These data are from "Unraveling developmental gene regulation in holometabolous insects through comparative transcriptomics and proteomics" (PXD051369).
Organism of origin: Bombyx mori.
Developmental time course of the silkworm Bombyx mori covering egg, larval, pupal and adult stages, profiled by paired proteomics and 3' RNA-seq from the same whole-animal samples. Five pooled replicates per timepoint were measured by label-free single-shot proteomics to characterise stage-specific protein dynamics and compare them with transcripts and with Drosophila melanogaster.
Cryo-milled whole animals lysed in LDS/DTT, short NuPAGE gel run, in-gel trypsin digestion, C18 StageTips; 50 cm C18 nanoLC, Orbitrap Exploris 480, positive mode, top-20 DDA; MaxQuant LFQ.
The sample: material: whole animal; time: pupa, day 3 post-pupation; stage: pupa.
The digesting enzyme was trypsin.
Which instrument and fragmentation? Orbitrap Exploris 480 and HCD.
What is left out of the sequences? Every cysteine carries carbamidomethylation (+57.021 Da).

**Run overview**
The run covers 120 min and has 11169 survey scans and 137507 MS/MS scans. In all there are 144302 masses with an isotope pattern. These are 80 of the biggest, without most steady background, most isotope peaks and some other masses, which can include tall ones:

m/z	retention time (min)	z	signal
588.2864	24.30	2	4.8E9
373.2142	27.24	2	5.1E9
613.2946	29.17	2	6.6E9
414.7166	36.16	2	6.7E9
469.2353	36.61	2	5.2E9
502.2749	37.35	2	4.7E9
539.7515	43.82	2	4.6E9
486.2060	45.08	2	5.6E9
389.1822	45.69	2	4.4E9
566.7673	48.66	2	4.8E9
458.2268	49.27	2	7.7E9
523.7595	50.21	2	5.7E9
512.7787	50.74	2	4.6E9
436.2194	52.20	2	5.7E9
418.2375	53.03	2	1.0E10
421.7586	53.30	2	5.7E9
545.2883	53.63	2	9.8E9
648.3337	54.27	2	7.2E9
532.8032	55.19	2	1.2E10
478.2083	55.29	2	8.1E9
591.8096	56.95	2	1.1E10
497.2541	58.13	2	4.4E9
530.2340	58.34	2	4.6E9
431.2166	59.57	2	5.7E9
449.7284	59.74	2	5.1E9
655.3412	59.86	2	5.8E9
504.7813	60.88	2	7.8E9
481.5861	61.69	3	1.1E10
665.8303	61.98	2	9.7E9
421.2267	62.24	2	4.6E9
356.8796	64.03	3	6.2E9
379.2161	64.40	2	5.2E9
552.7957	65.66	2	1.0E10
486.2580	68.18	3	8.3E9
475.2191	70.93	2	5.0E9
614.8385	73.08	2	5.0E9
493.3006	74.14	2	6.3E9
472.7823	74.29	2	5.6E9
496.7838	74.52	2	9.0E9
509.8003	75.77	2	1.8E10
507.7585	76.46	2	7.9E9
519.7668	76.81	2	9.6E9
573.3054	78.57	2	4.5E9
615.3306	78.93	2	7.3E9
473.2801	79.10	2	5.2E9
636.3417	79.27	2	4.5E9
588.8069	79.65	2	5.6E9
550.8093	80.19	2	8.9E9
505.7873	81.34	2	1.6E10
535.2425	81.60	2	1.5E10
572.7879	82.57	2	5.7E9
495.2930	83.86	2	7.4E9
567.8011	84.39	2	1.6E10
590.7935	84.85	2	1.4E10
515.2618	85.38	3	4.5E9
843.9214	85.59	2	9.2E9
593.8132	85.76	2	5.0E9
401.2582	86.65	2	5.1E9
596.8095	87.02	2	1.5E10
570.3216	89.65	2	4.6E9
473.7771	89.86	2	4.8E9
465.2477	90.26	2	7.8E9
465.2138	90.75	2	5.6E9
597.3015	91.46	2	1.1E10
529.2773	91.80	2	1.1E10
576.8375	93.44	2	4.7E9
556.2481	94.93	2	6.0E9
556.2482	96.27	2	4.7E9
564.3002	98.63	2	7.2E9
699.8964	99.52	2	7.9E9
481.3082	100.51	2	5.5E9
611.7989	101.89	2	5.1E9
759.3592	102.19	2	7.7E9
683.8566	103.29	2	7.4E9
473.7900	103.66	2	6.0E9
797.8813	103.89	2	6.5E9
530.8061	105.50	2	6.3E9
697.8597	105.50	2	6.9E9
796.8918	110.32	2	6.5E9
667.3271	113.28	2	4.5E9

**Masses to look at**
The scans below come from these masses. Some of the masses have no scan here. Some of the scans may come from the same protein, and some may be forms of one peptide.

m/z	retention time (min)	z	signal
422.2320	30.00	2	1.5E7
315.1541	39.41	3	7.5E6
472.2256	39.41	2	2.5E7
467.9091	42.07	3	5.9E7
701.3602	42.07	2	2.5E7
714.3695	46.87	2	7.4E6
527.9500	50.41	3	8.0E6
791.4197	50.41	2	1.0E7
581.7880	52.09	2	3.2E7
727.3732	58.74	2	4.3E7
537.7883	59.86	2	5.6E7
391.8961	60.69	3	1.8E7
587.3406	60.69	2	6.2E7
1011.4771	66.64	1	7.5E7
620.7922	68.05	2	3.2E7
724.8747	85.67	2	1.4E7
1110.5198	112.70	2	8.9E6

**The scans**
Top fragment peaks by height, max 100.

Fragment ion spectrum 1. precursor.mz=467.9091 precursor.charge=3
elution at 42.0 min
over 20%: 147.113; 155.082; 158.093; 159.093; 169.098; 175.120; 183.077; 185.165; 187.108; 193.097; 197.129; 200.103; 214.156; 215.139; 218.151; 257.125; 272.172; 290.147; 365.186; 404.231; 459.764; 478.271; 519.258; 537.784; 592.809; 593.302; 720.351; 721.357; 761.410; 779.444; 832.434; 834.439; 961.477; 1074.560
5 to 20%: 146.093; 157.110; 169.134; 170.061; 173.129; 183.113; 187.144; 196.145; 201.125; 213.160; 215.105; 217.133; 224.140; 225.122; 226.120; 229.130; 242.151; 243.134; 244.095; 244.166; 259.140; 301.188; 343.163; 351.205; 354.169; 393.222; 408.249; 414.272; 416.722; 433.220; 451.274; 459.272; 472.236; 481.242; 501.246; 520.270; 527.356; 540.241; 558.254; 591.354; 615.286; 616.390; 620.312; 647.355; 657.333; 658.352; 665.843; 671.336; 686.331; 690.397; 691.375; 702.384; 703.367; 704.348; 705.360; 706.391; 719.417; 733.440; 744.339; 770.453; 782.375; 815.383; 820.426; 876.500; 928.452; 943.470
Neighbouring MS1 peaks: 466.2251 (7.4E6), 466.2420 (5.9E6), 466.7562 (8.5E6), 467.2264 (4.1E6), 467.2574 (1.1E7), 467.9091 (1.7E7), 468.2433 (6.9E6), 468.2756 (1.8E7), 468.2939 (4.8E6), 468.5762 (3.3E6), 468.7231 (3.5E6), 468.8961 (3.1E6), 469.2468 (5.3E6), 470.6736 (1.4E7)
Candidates:
1) AGAQIEANKDWAK - near certain
From: Trifunctional purine biosynthetic protein adenosine-3 (A0A8R1WJ54)
Interpreted peaks:
y1	147.113
y2	218.151
y3	404.231
y4	519.258
y5	647.355
y7	832.434
y7 2+	416.722
y8	961.477
y8 2+	481.242
y9	1074.560
y9 2+	537.784
y12 2+	665.843
b3	200.103
y2-NH3	201.125
y4-H2O	501.246
y8-H2O	943.470
y8-H2O 2+	472.236
y10-H2O 2+	592.809
y10-NH3 2+	593.302
y12-NH3 2+	657.333
internal GAQ	257.125
immonium W	159.093

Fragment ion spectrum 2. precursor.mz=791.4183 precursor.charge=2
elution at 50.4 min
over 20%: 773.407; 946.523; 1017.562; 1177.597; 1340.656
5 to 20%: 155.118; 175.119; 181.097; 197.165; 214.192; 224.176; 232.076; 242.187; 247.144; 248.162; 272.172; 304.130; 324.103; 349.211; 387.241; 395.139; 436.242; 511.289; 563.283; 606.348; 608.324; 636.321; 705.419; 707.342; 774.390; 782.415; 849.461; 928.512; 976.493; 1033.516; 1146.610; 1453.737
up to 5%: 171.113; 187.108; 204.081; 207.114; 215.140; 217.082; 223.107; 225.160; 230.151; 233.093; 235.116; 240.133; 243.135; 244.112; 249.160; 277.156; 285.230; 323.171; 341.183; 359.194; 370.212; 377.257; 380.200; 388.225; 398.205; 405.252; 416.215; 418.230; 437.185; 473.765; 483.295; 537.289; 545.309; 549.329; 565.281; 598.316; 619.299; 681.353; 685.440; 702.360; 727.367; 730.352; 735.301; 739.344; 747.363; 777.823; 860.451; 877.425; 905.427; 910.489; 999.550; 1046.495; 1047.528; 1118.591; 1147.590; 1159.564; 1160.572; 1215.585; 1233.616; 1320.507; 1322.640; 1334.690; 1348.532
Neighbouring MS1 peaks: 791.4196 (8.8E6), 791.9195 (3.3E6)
Candidates:
1) KIYCAPGSVGISTTK - near certain
From: Trifunctional purine biosynthetic protein adenosine-3 (A0A8R1WJ54)
Interpreted peaks:
y2	248.162
y3	349.211
y4	436.242
y5	549.329
y6	606.348
y7	705.419
y9	849.461
y10	946.523
y10 2+	473.765
y11	1017.562
y12	1177.597
y13	1340.656
y14	1453.737
y14 2+	727.367
b2	242.187
b3	405.252
b4	565.281
b5	636.321
b8	877.425
b9	976.493
b10	1033.516
b11	1146.610
b12	1233.616
b13	1334.690
y2-H2O	230.151
y4-H2O	418.230
y10-H2O	928.512
y11-H2O	999.550
y12-H2O	1159.564
y12-NH3	1160.572
y13-H2O	1322.640
b2-H2O	224.176
b2-NH3	225.160
b3-H2O	387.241
b3-NH3	388.225
b5-NH3	619.299
b12-H2O 2+	608.324
a2	214.192
a3	377.257
a4	537.289
precursor-H2O 2+	782.415
internal GI	171.113
internal SV	187.108
internal CA-CO	204.081
internal CA	232.076
internal IY-CO	249.160
internal IY	277.156
internal YC	324.103
internal PGSV	341.183
internal GIST	359.194
internal YCA	395.139
internal PGSVG	398.205
internal IYC	437.185
internal PGSVGI	511.289

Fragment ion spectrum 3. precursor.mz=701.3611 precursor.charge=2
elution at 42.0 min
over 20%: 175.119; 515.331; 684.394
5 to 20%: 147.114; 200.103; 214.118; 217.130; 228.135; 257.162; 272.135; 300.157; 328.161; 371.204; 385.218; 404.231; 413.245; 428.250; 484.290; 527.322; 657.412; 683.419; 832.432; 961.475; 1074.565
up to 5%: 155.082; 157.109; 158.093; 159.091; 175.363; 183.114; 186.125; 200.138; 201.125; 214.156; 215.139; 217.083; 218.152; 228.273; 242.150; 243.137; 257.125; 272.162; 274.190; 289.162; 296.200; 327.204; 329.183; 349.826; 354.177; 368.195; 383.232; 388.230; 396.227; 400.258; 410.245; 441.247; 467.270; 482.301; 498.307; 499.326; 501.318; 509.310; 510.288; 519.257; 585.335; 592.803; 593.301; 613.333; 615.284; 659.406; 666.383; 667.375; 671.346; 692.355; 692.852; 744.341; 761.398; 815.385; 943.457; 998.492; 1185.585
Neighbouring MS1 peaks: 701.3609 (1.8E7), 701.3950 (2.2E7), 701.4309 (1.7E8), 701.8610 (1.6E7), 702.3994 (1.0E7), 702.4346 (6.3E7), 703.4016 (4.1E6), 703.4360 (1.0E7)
Same neutral mass as scan 1, in a different charge state and at about the same time. Recurring here: that scan's b3, y1, y2, y3, y4, y7, y8 and y9.
Candidates:
1) AGAQIEANKDWAK - near certain
From: Trifunctional purine biosynthetic protein adenosine-3 (A0A8R1WJ54)
Interpreted peaks:
y1	147.114
y2	218.152
y3	404.231
y4	519.257
y6	761.398
y7	832.432
y8	961.475
y9	1074.565
b3	200.103
b4	328.161
b5	441.247
b10	998.492
y2-H2O	200.138
y2-NH3	201.125
y8-H2O	943.457
y10-NH3	1185.585
y10-H2O 2+	592.803
y10-NH3 2+	593.301
precursor-H2O 2+	692.355
precursor-NH3 2+	692.852
immonium W	159.091

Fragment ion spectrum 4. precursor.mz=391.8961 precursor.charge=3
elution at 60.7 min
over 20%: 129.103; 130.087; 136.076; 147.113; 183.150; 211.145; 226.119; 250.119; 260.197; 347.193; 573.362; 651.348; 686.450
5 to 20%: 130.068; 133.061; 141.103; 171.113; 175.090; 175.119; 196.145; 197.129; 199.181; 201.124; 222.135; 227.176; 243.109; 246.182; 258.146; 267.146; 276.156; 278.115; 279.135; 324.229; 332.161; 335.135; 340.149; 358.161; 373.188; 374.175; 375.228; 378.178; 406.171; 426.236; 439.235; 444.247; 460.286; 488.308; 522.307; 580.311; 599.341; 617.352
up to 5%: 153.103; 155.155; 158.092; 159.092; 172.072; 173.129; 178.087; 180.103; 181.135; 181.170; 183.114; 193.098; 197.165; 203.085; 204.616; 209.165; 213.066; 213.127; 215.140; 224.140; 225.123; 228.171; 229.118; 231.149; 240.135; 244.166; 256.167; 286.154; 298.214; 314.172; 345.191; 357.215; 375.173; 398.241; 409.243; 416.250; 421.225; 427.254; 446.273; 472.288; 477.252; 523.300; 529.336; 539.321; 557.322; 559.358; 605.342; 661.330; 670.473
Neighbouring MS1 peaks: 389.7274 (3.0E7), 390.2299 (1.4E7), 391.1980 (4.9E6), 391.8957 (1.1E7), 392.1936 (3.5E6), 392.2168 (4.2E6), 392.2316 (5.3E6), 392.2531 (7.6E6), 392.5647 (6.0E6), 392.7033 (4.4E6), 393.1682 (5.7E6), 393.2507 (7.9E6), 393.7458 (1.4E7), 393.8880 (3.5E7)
Candidates:
1) KVESIELDIK - near certain
From: Trifunctional purine biosynthetic protein adenosine-3 (A0A8R1WJ54)
Interpreted peaks:
y1	147.113
y2	260.197
y3	375.228
y4	488.308
y5	617.352
y7 2+	409.243
b2	228.171
b3	357.215
b4	444.247
y1-H2O	129.103
y1-NH3	130.087
y5-H2O	599.341
b2-NH3	211.145
b4-H2O	426.236
b5-H2O	539.321
a4	416.250
internal ELD-H2O	340.149
internal ELD	358.161

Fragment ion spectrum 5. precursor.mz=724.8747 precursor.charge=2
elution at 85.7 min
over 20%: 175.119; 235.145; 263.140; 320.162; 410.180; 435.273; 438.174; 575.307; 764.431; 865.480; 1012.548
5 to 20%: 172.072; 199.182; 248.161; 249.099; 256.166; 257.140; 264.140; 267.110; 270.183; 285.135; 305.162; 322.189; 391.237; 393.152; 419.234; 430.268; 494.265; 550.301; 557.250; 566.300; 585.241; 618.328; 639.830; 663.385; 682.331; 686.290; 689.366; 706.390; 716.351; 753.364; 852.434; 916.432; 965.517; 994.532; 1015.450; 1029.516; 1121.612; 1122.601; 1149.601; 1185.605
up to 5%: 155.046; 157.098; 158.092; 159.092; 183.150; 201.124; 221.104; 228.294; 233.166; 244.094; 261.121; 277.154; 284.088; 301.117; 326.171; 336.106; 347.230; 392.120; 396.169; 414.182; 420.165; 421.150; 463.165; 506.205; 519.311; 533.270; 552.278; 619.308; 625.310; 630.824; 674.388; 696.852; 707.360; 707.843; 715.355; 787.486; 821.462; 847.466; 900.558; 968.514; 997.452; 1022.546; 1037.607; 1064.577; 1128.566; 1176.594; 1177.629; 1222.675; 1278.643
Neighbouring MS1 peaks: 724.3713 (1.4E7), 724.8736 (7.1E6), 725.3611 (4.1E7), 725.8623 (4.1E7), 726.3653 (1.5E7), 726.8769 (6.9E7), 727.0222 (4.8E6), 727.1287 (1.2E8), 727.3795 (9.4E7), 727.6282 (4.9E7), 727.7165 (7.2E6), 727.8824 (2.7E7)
Candidates:
1) YVGVLYAGMM[Oxidation]VTK as its M+1 isotope - very likely
From: Trifunctional purine biosynthetic protein adenosine-3 (A0A8R1WJ54)
Interpreted peaks:
y2	248.161
y3	347.230
y4	494.265
y5	625.310
y6	682.331
y7	753.364
y8	916.432
y9	1029.516
y10	1128.566
y11	1185.605
b2	263.140
b3	320.162
b4	419.234
y4-CH4SO	430.268
y6-CH4SO	618.328
y7-CH4SO	689.366
y8-CH4SO	852.434
y9-CH4SO	965.517
y11-CH4SO	1121.612
a2	235.145
a4	391.237
precursor-H2O 2+	715.355
internal VGV	256.166
internal GVL	270.183
internal GMM[Oxidation]	336.106

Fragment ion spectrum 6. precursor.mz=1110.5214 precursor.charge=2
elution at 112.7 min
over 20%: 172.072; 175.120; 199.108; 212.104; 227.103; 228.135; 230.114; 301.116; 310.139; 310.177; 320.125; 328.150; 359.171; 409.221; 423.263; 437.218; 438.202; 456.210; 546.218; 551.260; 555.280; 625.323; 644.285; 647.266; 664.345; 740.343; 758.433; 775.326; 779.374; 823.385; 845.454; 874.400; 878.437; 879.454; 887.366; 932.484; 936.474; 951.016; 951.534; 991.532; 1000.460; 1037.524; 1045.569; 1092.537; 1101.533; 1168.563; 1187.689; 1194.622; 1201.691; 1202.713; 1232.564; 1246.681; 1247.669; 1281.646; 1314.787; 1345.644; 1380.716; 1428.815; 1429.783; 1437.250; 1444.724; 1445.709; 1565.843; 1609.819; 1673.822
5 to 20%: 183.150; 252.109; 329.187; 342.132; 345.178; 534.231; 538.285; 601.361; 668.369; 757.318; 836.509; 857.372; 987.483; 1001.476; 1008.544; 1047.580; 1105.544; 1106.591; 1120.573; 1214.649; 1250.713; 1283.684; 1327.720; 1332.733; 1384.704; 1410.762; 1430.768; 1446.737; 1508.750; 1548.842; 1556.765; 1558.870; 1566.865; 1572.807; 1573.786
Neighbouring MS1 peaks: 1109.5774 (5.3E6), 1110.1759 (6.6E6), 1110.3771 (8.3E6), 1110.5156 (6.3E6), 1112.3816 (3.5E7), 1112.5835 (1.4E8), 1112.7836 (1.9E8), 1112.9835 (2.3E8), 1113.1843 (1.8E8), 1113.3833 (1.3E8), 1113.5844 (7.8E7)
Candidates:
1) FGDPETQVLMTLM[Oxidation]DSDLYK as its M+1 isotope - near certain
From: Trifunctional purine biosynthetic protein adenosine-3 (A0A8R1WJ54)
Interpreted peaks:
y2	310.177
y3	423.263
y4	538.285
y5	625.323
y6	740.343
y7	887.366
y8	1000.460
y9	1101.533
y9 2+	551.260
y10	1232.564
y11	1345.644
y12	1444.724
y14	1673.822
b3	320.125
b5	546.218
b6	647.266
b7	775.326
b8	874.400
b9	987.483
y7-CH4SO	823.385
y8-CH4SO	936.474
y9-CH4SO	1037.524
y10-CH4SO	1168.563
y11-CH4SO	1281.646
y12-CH4SO	1380.716
y14-CH4SO	1609.819
b7-H2O	757.318
b8-NH3	857.372
internal PET-H2O	310.139
internal PET	328.150
internal DPE	342.132
internal PETQ	456.210
internal PETQV	555.280

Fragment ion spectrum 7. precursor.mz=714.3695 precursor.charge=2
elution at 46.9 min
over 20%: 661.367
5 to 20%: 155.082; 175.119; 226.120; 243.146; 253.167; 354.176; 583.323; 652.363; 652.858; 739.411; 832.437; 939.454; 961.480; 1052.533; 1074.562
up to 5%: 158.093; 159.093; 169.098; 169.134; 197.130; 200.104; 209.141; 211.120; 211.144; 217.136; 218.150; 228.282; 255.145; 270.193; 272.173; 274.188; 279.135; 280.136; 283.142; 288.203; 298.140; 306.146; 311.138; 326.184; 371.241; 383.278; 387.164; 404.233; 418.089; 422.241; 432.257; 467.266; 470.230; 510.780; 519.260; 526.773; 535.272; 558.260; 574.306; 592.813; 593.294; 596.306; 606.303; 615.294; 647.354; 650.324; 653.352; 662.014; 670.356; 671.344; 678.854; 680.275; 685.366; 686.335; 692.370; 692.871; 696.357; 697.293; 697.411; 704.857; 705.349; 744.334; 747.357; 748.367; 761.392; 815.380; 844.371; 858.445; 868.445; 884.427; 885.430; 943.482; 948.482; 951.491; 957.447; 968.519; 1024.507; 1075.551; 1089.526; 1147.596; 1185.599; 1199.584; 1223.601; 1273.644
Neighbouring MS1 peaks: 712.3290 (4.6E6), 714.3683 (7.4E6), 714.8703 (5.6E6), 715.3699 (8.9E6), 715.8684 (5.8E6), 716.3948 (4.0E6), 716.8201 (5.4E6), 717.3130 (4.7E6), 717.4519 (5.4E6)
Compared with scan 3, the neutral mass is about 26.02 Da heavier. Recurring here: that scan's y2, y3, y4, y6, y7, y8 and y9. Moved by the same mass: scan 3's b3 to 226.120, b4 to 354.176, b5 to 467.266, b10 to 1024.507.
Candidates:
1) [Delta:H(2)C(2)]-AGAQIEANKDWAK - very likely
From: Trifunctional purine biosynthetic protein adenosine-3 (A0A8R1WJ54)
Interpreted peaks:
y2	218.150
y3	404.233
y4	519.260
y5	647.354
y6	761.392
y7	832.437
y8	961.480
y9	1074.562
y11	1273.644
b2	155.082
b3	226.120
b4	354.176
b5	467.266
b6	596.306
b10	1024.507
y10-NH3	1185.599
y10-H2O 2+	592.813
y10-NH3 2+	593.294
b7-NH3	650.324
a4	326.184
immonium W	159.093

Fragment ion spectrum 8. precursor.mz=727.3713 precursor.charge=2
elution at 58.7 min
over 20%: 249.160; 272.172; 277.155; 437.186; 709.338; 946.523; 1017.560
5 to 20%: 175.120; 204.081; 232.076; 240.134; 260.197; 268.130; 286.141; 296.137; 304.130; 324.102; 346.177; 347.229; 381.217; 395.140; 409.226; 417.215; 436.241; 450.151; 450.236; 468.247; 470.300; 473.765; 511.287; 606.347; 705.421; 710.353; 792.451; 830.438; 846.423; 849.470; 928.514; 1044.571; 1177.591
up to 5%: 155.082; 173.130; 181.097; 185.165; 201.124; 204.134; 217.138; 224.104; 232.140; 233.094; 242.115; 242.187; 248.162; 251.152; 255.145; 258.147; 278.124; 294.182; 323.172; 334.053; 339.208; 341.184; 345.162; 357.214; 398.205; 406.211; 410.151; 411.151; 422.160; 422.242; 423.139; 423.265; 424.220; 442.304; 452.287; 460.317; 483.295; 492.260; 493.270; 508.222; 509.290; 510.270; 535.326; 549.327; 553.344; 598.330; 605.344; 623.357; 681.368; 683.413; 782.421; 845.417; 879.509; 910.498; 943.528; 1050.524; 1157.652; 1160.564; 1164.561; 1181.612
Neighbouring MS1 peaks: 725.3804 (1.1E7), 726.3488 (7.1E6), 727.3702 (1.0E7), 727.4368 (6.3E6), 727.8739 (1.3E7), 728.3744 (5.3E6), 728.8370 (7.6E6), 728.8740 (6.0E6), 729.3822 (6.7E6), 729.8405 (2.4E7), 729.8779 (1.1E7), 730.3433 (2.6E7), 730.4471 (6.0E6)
Compared with scan 2, the neutral mass is about 128.09 Da lighter. The peaks in common include that scan's y5, y6, y7, y9, y10, y10 2+, y11 and y12. Moved by the same mass: that scan's b3 to 277.155 (b2 here), b4 to 437.186 (b3 here), b5 to 508.222 (b4 here).
Candidates:
1) IYCAPGSVGISTTK - near certain
From: Trifunctional purine biosynthetic protein adenosine-3 (A0A8R1WJ54)
Interpreted peaks:
y2	248.162
y4	436.241
y5	549.327
y6	606.347
y7	705.421
y8	792.451
y9	849.470
y10	946.523
y10 2+	473.765
y11	1017.560
y12	1177.591
b2	277.155
b3	437.186
b4	508.222
y10-H2O	928.514
y12-NH3	1160.564
a2	249.160
internal PGS-H2O	224.104
internal GIS-H2O	240.134
internal PGS	242.115
internal GIS	258.147
internal PGSV	341.184
internal SVGI	357.214
internal YCA	395.140
internal PGSVG	398.205
internal PGSVGI	511.287

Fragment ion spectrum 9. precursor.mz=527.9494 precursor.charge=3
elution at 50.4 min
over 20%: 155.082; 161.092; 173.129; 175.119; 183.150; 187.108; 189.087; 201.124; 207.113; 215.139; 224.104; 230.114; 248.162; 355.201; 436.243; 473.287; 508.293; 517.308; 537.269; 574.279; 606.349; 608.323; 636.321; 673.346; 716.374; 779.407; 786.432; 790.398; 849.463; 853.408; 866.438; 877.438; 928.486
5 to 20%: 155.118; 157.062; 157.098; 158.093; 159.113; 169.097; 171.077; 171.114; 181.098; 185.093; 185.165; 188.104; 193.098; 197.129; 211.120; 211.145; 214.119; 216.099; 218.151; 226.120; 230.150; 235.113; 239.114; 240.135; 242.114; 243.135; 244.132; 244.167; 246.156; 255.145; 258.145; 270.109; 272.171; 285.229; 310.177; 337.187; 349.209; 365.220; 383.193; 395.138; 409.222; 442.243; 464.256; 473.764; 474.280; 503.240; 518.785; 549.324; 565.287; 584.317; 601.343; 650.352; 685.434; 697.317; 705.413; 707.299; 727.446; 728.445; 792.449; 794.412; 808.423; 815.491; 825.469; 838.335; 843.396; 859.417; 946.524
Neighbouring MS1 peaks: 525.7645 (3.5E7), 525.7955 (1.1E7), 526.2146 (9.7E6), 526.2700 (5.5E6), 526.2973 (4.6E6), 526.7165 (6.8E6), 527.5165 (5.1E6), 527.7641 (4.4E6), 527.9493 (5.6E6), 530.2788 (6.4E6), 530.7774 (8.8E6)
The same neutral mass as scan 2, at another charge and at about the same time. The peaks in common include that scan's y3, y4, y5, y6, y7, y9, y10 and y10 2+.
Candidates:
1) KIYCAPGSVGISTTK - near certain
From: Trifunctional purine biosynthetic protein adenosine-3 (A0A8R1WJ54)
Interpreted peaks:
y2	248.162
y3	349.209
y4	436.243
y5	549.324
y6	606.349
y7	705.413
y8	792.449
y9	849.463
y10	946.524
y10 2+	473.764
b4	565.287
b5	636.321
b7	790.398
b8	877.438
y2-H2O	230.150
b8-H2O	859.417
b12-H2O 2+	608.323

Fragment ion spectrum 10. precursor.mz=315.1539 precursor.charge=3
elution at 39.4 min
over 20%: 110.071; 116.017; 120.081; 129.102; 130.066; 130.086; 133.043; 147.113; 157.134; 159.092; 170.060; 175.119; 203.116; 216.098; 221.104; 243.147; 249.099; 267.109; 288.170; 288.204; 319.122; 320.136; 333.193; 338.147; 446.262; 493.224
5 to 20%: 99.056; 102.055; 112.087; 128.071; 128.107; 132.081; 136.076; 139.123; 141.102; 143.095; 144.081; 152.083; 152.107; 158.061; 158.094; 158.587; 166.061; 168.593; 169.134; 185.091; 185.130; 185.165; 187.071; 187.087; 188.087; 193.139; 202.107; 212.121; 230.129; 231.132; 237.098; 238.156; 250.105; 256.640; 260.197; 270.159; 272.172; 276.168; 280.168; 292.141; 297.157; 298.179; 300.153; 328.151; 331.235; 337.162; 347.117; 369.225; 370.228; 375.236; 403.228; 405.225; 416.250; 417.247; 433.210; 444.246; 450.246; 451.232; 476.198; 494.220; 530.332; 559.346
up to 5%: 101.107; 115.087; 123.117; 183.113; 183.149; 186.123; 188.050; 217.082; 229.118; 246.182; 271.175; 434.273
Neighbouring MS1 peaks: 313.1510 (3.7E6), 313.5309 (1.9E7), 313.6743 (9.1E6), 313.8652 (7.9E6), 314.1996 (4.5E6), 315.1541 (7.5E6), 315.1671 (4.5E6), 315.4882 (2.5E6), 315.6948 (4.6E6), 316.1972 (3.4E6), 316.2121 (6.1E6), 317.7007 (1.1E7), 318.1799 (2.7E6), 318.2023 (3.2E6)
Candidates:
1) EHALCWK - near certain
From: Trifunctional purine biosynthetic protein adenosine-3 (A0A8R1WJ54)
Interpreted peaks:
y1	147.113
y2	333.193
y3	493.224
b2	267.109
b3	338.147
b4	451.232
y1-H2O	129.102
y1-NH3	130.086
y2-NH3 2+	158.587
y3-NH3	476.198
b2-H2O	249.099
b3-H2O	320.136
a1	102.055
immonium K	101.107
immonium H	110.071
immonium C(cam)	133.043
immonium W	159.092

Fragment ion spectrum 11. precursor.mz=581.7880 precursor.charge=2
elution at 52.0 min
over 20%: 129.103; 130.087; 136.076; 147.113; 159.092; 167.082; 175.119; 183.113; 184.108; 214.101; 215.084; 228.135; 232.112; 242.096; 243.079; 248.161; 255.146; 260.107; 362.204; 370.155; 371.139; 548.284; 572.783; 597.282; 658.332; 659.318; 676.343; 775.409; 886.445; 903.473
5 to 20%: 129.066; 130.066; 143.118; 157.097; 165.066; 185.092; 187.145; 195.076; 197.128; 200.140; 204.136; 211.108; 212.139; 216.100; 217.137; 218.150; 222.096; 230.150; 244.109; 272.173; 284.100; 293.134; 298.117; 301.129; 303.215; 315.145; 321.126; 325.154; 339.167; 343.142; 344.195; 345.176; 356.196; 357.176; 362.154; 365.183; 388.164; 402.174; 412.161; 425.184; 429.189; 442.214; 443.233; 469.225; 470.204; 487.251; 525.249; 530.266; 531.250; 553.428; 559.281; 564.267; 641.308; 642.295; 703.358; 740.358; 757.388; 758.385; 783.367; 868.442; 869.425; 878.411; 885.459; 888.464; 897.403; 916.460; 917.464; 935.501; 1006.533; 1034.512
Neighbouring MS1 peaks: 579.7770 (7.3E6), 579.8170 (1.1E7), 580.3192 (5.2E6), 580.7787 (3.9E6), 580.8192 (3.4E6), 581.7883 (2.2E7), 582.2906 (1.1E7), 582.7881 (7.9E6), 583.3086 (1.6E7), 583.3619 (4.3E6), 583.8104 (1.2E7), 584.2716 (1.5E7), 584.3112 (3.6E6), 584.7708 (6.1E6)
Candidates:
1) QMQVQWNTK - near certain
From: Trifunctional purine biosynthetic protein adenosine-3 (A0A8R1WJ54)
Interpreted peaks:
y1	147.113
y2	248.161
y3	362.204
y4	548.284
y5	676.343
y6	775.409
y7	903.473
y8	1034.512
b2	260.107
b3	388.164
y1-H2O	129.103
y1-NH3	130.087
y2-H2O	230.150
y3-H2O	344.195
y3-NH3	345.176
y5-H2O	658.332
y5-NH3	659.318
y6-NH3	758.385
y7-H2O	885.459
y7-NH3	886.445
y7-H2O 2+	443.233
b2-H2O	242.096
b2-NH3	243.079
b3-H2O	370.155
b3-NH3	371.139
b4-H2O	469.225
b4-NH3	470.204
b5-H2O	597.282
b6-H2O	783.367
b7-H2O	897.403
a2	232.112
precursor-H2O 2+	572.783
internal QV-CO	200.140
internal NT	216.100
internal QV	228.135
internal WN	301.129
internal QW	315.145
internal QVQ	356.196
internal QWN	429.189
immonium W	159.092

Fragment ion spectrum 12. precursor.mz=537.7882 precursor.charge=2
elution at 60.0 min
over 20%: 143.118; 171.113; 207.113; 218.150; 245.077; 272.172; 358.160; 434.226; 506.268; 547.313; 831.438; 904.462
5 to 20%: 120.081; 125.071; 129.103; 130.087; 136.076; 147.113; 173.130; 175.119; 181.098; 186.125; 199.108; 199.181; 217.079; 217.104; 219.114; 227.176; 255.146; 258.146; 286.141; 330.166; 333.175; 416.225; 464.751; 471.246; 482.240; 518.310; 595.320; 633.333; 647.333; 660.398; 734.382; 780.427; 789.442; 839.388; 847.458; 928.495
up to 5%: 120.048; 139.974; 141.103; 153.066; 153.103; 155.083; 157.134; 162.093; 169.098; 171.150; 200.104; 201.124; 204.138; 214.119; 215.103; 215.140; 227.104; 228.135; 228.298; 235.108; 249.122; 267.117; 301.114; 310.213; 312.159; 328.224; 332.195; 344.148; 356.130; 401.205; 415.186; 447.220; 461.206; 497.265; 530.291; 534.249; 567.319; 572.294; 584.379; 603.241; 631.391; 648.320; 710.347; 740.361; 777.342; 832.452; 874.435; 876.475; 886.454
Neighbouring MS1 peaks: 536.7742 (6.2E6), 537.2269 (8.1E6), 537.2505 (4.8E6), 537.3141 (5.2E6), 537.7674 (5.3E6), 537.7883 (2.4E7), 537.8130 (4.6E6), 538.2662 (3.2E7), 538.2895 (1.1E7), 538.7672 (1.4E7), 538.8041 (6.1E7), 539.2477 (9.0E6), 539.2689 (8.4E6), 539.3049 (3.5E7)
Candidates:
1) AVDEILTDAK - near certain
From: Trifunctional purine biosynthetic protein adenosine-3 (A0A8R1WJ54)
Interpreted peaks:
y1	147.113
y2	218.150
y3	333.175
y4	434.226
y5	547.313
y6	660.398
y7	789.442
y8	904.462
b2	171.113
b3	286.141
b4	415.186
y1-H2O	129.103
y1-NH3	130.087
y2-NH3	201.124
y5-NH3	530.291
y8-H2O	886.454
b2-H2O	153.103
a2	143.118
a3	258.146
internal ILT-H2O	310.213
internal LTD-H2O	312.159
internal ILT	328.224
internal LTD	330.166
internal VDE	344.148
internal DEI	358.160
internal LTDA	401.205
internal DEIL	471.246
Probable co-eluting peptide: SFEDIGSYR, charge 2, m/z 537.25; its peaks: y1 175.119, b2 235.108, y4 482.240, y5 595.320, y6 710.347, y7 839.388

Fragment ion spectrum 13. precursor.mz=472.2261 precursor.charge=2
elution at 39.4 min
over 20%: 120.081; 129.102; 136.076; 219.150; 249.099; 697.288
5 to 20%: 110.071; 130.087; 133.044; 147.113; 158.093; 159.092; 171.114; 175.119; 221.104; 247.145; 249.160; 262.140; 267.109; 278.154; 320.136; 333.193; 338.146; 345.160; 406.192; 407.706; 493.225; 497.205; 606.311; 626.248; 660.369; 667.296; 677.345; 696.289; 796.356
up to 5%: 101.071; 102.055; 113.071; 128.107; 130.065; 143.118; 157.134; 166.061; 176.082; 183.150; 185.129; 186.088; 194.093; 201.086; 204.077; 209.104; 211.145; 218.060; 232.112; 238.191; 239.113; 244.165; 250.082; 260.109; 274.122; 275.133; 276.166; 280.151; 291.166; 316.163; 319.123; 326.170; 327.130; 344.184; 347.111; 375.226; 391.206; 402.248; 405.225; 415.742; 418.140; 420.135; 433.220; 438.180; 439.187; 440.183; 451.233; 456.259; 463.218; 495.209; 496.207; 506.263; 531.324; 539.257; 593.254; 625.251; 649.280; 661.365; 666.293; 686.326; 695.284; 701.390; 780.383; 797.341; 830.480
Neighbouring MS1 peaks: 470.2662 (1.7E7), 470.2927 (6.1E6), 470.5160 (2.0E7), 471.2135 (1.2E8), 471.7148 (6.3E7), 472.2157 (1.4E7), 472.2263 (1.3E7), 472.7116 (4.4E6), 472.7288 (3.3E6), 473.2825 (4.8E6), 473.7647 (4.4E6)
The same neutral mass as scan 10, at another charge and at about the same time. Shared peaks include that scan's b2, b3, b4, y1, y2 and y3.
Candidates:
1) EHALCWK - near certain
From: Trifunctional purine biosynthetic protein adenosine-3 (A0A8R1WJ54)
Interpreted peaks:
y1	147.113
y2	333.193
y3	493.225
y4	606.311
y5	677.345
y6 2+	407.706
b2	267.109
b3	338.146
b4	451.233
b6	797.341
y1-H2O	129.102
y1-NH3	130.087
y2-NH3	316.163
b2-H2O	249.099
b3-H2O	320.136
b4-H2O	433.220
b5-H2O	593.254
a1	102.055
a2	239.113
precursor-H2O 2+	463.218
internal ALC	345.160
immonium H	110.071
immonium C(cam)	133.044
immonium W	159.092

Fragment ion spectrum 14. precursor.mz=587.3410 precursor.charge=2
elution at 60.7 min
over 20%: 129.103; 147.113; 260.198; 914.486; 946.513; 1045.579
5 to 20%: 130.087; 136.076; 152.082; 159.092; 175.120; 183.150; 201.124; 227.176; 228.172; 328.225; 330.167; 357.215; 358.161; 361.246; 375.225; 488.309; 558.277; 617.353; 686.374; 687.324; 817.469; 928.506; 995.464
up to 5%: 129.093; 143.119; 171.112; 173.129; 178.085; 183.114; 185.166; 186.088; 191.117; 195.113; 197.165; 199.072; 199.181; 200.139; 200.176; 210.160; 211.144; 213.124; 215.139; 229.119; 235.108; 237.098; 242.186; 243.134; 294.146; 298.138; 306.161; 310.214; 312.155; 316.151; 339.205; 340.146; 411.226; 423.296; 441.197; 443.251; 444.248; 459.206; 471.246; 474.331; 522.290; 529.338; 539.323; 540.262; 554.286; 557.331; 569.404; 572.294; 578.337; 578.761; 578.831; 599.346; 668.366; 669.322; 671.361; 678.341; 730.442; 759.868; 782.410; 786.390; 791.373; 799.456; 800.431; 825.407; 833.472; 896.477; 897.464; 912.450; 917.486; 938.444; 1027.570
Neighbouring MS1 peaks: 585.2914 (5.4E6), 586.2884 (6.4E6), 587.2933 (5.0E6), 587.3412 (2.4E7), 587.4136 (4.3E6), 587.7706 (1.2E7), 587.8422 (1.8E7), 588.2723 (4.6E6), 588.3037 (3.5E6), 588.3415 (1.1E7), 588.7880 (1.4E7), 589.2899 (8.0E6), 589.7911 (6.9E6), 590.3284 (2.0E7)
The same neutral mass as scan 4, at another charge and at about the same time. Recurring here: that scan's b2, b3, b4, y1, y2, y3, y4 and y5.
Candidates:
1) KVESIELDIK - near certain
From: Trifunctional purine biosynthetic protein adenosine-3 (A0A8R1WJ54)
Interpreted peaks:
y1	147.113
y2	260.198
y3	375.225
y4	488.309
y5	617.353
y6	730.442
y7	817.469
y8	946.513
y9	1045.579
b2	228.172
b3	357.215
b4	444.248
b5	557.331
b6	686.374
b7	799.456
b8	914.486
b9	1027.570
y1-H2O	129.103
y1-NH3	130.087
y2-H2O	242.186
y5-H2O	599.346
y8-H2O	928.506
b2-H2O	210.160
b2-NH3	211.144
b3-H2O	339.205
b5-H2O	539.323
b6-H2O	668.366
b8-H2O	896.477
b8-NH3	897.464
a2	200.176
a5	529.338
precursor-H2O 2+	578.337
precursor-NH3 2+	578.831
internal SI-CO	173.129
internal SI-H2O	183.114
internal SI	201.124
internal IE-CO	215.139
internal VE	229.119
internal IE	243.134
internal VES-H2O	298.138
internal ESI-H2O	312.155
internal VES	316.151
internal ESI	330.167
internal ELD	358.161
internal SIEL	443.251
internal ESIE	459.206
internal IELD	471.246

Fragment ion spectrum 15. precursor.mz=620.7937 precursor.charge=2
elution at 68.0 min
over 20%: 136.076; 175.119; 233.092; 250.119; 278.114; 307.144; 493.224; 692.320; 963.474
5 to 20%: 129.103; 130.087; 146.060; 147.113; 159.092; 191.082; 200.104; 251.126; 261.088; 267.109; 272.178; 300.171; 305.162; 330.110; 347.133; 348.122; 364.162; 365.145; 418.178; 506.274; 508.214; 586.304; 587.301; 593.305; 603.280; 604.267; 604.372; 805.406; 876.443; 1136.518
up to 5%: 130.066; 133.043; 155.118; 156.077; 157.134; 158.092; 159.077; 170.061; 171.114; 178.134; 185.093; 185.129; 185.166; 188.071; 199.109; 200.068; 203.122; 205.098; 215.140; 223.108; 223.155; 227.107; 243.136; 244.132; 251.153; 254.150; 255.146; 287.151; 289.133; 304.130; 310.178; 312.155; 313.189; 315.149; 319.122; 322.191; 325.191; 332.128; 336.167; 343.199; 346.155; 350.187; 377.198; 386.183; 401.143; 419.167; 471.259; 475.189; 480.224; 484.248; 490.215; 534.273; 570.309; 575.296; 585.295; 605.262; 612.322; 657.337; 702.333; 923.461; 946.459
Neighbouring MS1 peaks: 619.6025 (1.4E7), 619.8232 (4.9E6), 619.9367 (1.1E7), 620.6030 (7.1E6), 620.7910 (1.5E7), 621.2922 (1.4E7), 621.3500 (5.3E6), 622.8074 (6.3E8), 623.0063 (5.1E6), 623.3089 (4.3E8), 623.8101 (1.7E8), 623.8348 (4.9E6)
Candidates:
1) NYSALAQWCK - near certain
From: Trifunctional purine biosynthetic protein adenosine-3 (A0A8R1WJ54)
Interpreted peaks:
y1	147.113
y2	307.144
y3	493.224
y5	692.320
y6	805.406
y7	876.443
y8	963.474
b2	278.114
b3	365.145
y1-H2O	129.103
y1-NH3	130.087
y2-H2O	289.133
b2-NH3	261.088
b3-H2O	347.133
b3-NH3	348.122
b4-H2O	418.178
b6-NH3	603.280
a2	250.119
internal AL-CO	157.134
internal SA	159.077
internal AL	185.129
internal AQ	200.104
internal QW-CO	287.151
internal LAQ	313.189
internal QW	315.149
internal SALA	343.199
internal AQW	386.183
immonium C(cam)	133.043
immonium Y	136.076
immonium W	159.092

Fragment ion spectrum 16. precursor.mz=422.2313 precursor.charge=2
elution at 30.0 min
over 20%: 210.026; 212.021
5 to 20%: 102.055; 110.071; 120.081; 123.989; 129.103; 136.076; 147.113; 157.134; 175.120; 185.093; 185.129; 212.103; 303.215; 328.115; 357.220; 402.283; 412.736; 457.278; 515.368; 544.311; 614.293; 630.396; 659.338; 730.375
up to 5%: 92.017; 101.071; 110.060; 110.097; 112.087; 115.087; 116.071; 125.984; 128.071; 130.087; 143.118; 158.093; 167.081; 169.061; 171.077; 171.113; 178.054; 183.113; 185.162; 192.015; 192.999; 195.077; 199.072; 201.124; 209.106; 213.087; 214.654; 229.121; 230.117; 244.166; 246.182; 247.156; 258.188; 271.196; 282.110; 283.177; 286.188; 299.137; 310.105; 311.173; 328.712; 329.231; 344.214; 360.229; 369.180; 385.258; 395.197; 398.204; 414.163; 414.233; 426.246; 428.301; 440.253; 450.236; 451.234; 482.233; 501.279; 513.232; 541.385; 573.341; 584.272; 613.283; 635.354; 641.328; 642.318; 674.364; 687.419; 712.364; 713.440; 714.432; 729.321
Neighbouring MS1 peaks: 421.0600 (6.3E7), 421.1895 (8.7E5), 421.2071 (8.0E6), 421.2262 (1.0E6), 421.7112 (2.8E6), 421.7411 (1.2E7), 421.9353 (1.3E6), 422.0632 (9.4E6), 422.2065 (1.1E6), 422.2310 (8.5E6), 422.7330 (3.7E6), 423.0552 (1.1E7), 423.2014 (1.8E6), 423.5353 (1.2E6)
Candidates:
1) LADSPNVK - near certain
From: Trifunctional purine biosynthetic protein adenosine-3 (A0A8R1WJ54)
Interpreted peaks:
y1	147.113
y2	246.182
y3	360.229
y4	457.278
y5	544.311
y6	659.338
y7	730.375
b2	185.129
y1-H2O	129.103
y1-NH3	130.087
y4-NH3	440.253
y6-H2O	641.328
y7-H2O	712.364
b4-H2O	369.180
a2	157.134

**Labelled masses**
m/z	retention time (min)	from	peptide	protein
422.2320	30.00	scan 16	LADSPNVK	Trifunctional purine biosynthetic protein adenosine-3 (A0A8R1WJ54)
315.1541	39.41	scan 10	EHALCWK	Trifunctional purine biosynthetic protein adenosine-3 (A0A8R1WJ54)
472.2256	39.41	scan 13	EHALCWK	Trifunctional purine biosynthetic protein adenosine-3 (A0A8R1WJ54)
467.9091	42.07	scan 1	AGAQIEANKDWAK	Trifunctional purine biosynthetic protein adenosine-3 (A0A8R1WJ54)
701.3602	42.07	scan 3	AGAQIEANKDWAK	Trifunctional purine biosynthetic protein adenosine-3 (A0A8R1WJ54)
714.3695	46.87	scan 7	[Delta:H(2)C(2)]-AGAQIEANKDWAK	Trifunctional purine biosynthetic protein adenosine-3 (A0A8R1WJ54)
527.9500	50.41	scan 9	KIYCAPGSVGISTTK	Trifunctional purine biosynthetic protein adenosine-3 (A0A8R1WJ54)
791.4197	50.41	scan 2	KIYCAPGSVGISTTK	Trifunctional purine biosynthetic protein adenosine-3 (A0A8R1WJ54)
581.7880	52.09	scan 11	QMQVQWNTK	Trifunctional purine biosynthetic protein adenosine-3 (A0A8R1WJ54)
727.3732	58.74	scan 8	IYCAPGSVGISTTK	Trifunctional purine biosynthetic protein adenosine-3 (A0A8R1WJ54)
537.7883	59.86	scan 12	AVDEILTDAK	Trifunctional purine biosynthetic protein adenosine-3 (A0A8R1WJ54)
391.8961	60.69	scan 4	KVESIELDIK	Trifunctional purine biosynthetic protein adenosine-3 (A0A8R1WJ54)
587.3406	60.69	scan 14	KVESIELDIK	Trifunctional purine biosynthetic protein adenosine-3 (A0A8R1WJ54)
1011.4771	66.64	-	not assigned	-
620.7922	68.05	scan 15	NYSALAQWCK	Trifunctional purine biosynthetic protein adenosine-3 (A0A8R1WJ54)
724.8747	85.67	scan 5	YVGVLYAGMM[Oxidation]VTK as its M+1 isotope	Trifunctional purine biosynthetic protein adenosine-3 (A0A8R1WJ54)
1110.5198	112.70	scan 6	FGDPETQVLMTLM[Oxidation]DSDLYK as its M+1 isotope	Trifunctional purine biosynthetic protein adenosine-3 (A0A8R1WJ54)

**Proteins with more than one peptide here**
- Scans 1, 2, 3, 4, 5, 6, 7, 8, 9, 10, 11, 12, 13, 14, 15 and 16: 11 peptides of Trifunctional purine biosynthetic protein adenosine-3 (A0A8R1WJ54). These scans cover residues 15-64, 100-112, 171-180, 270-282, 294-312 and 324-332 of its 1364 residues.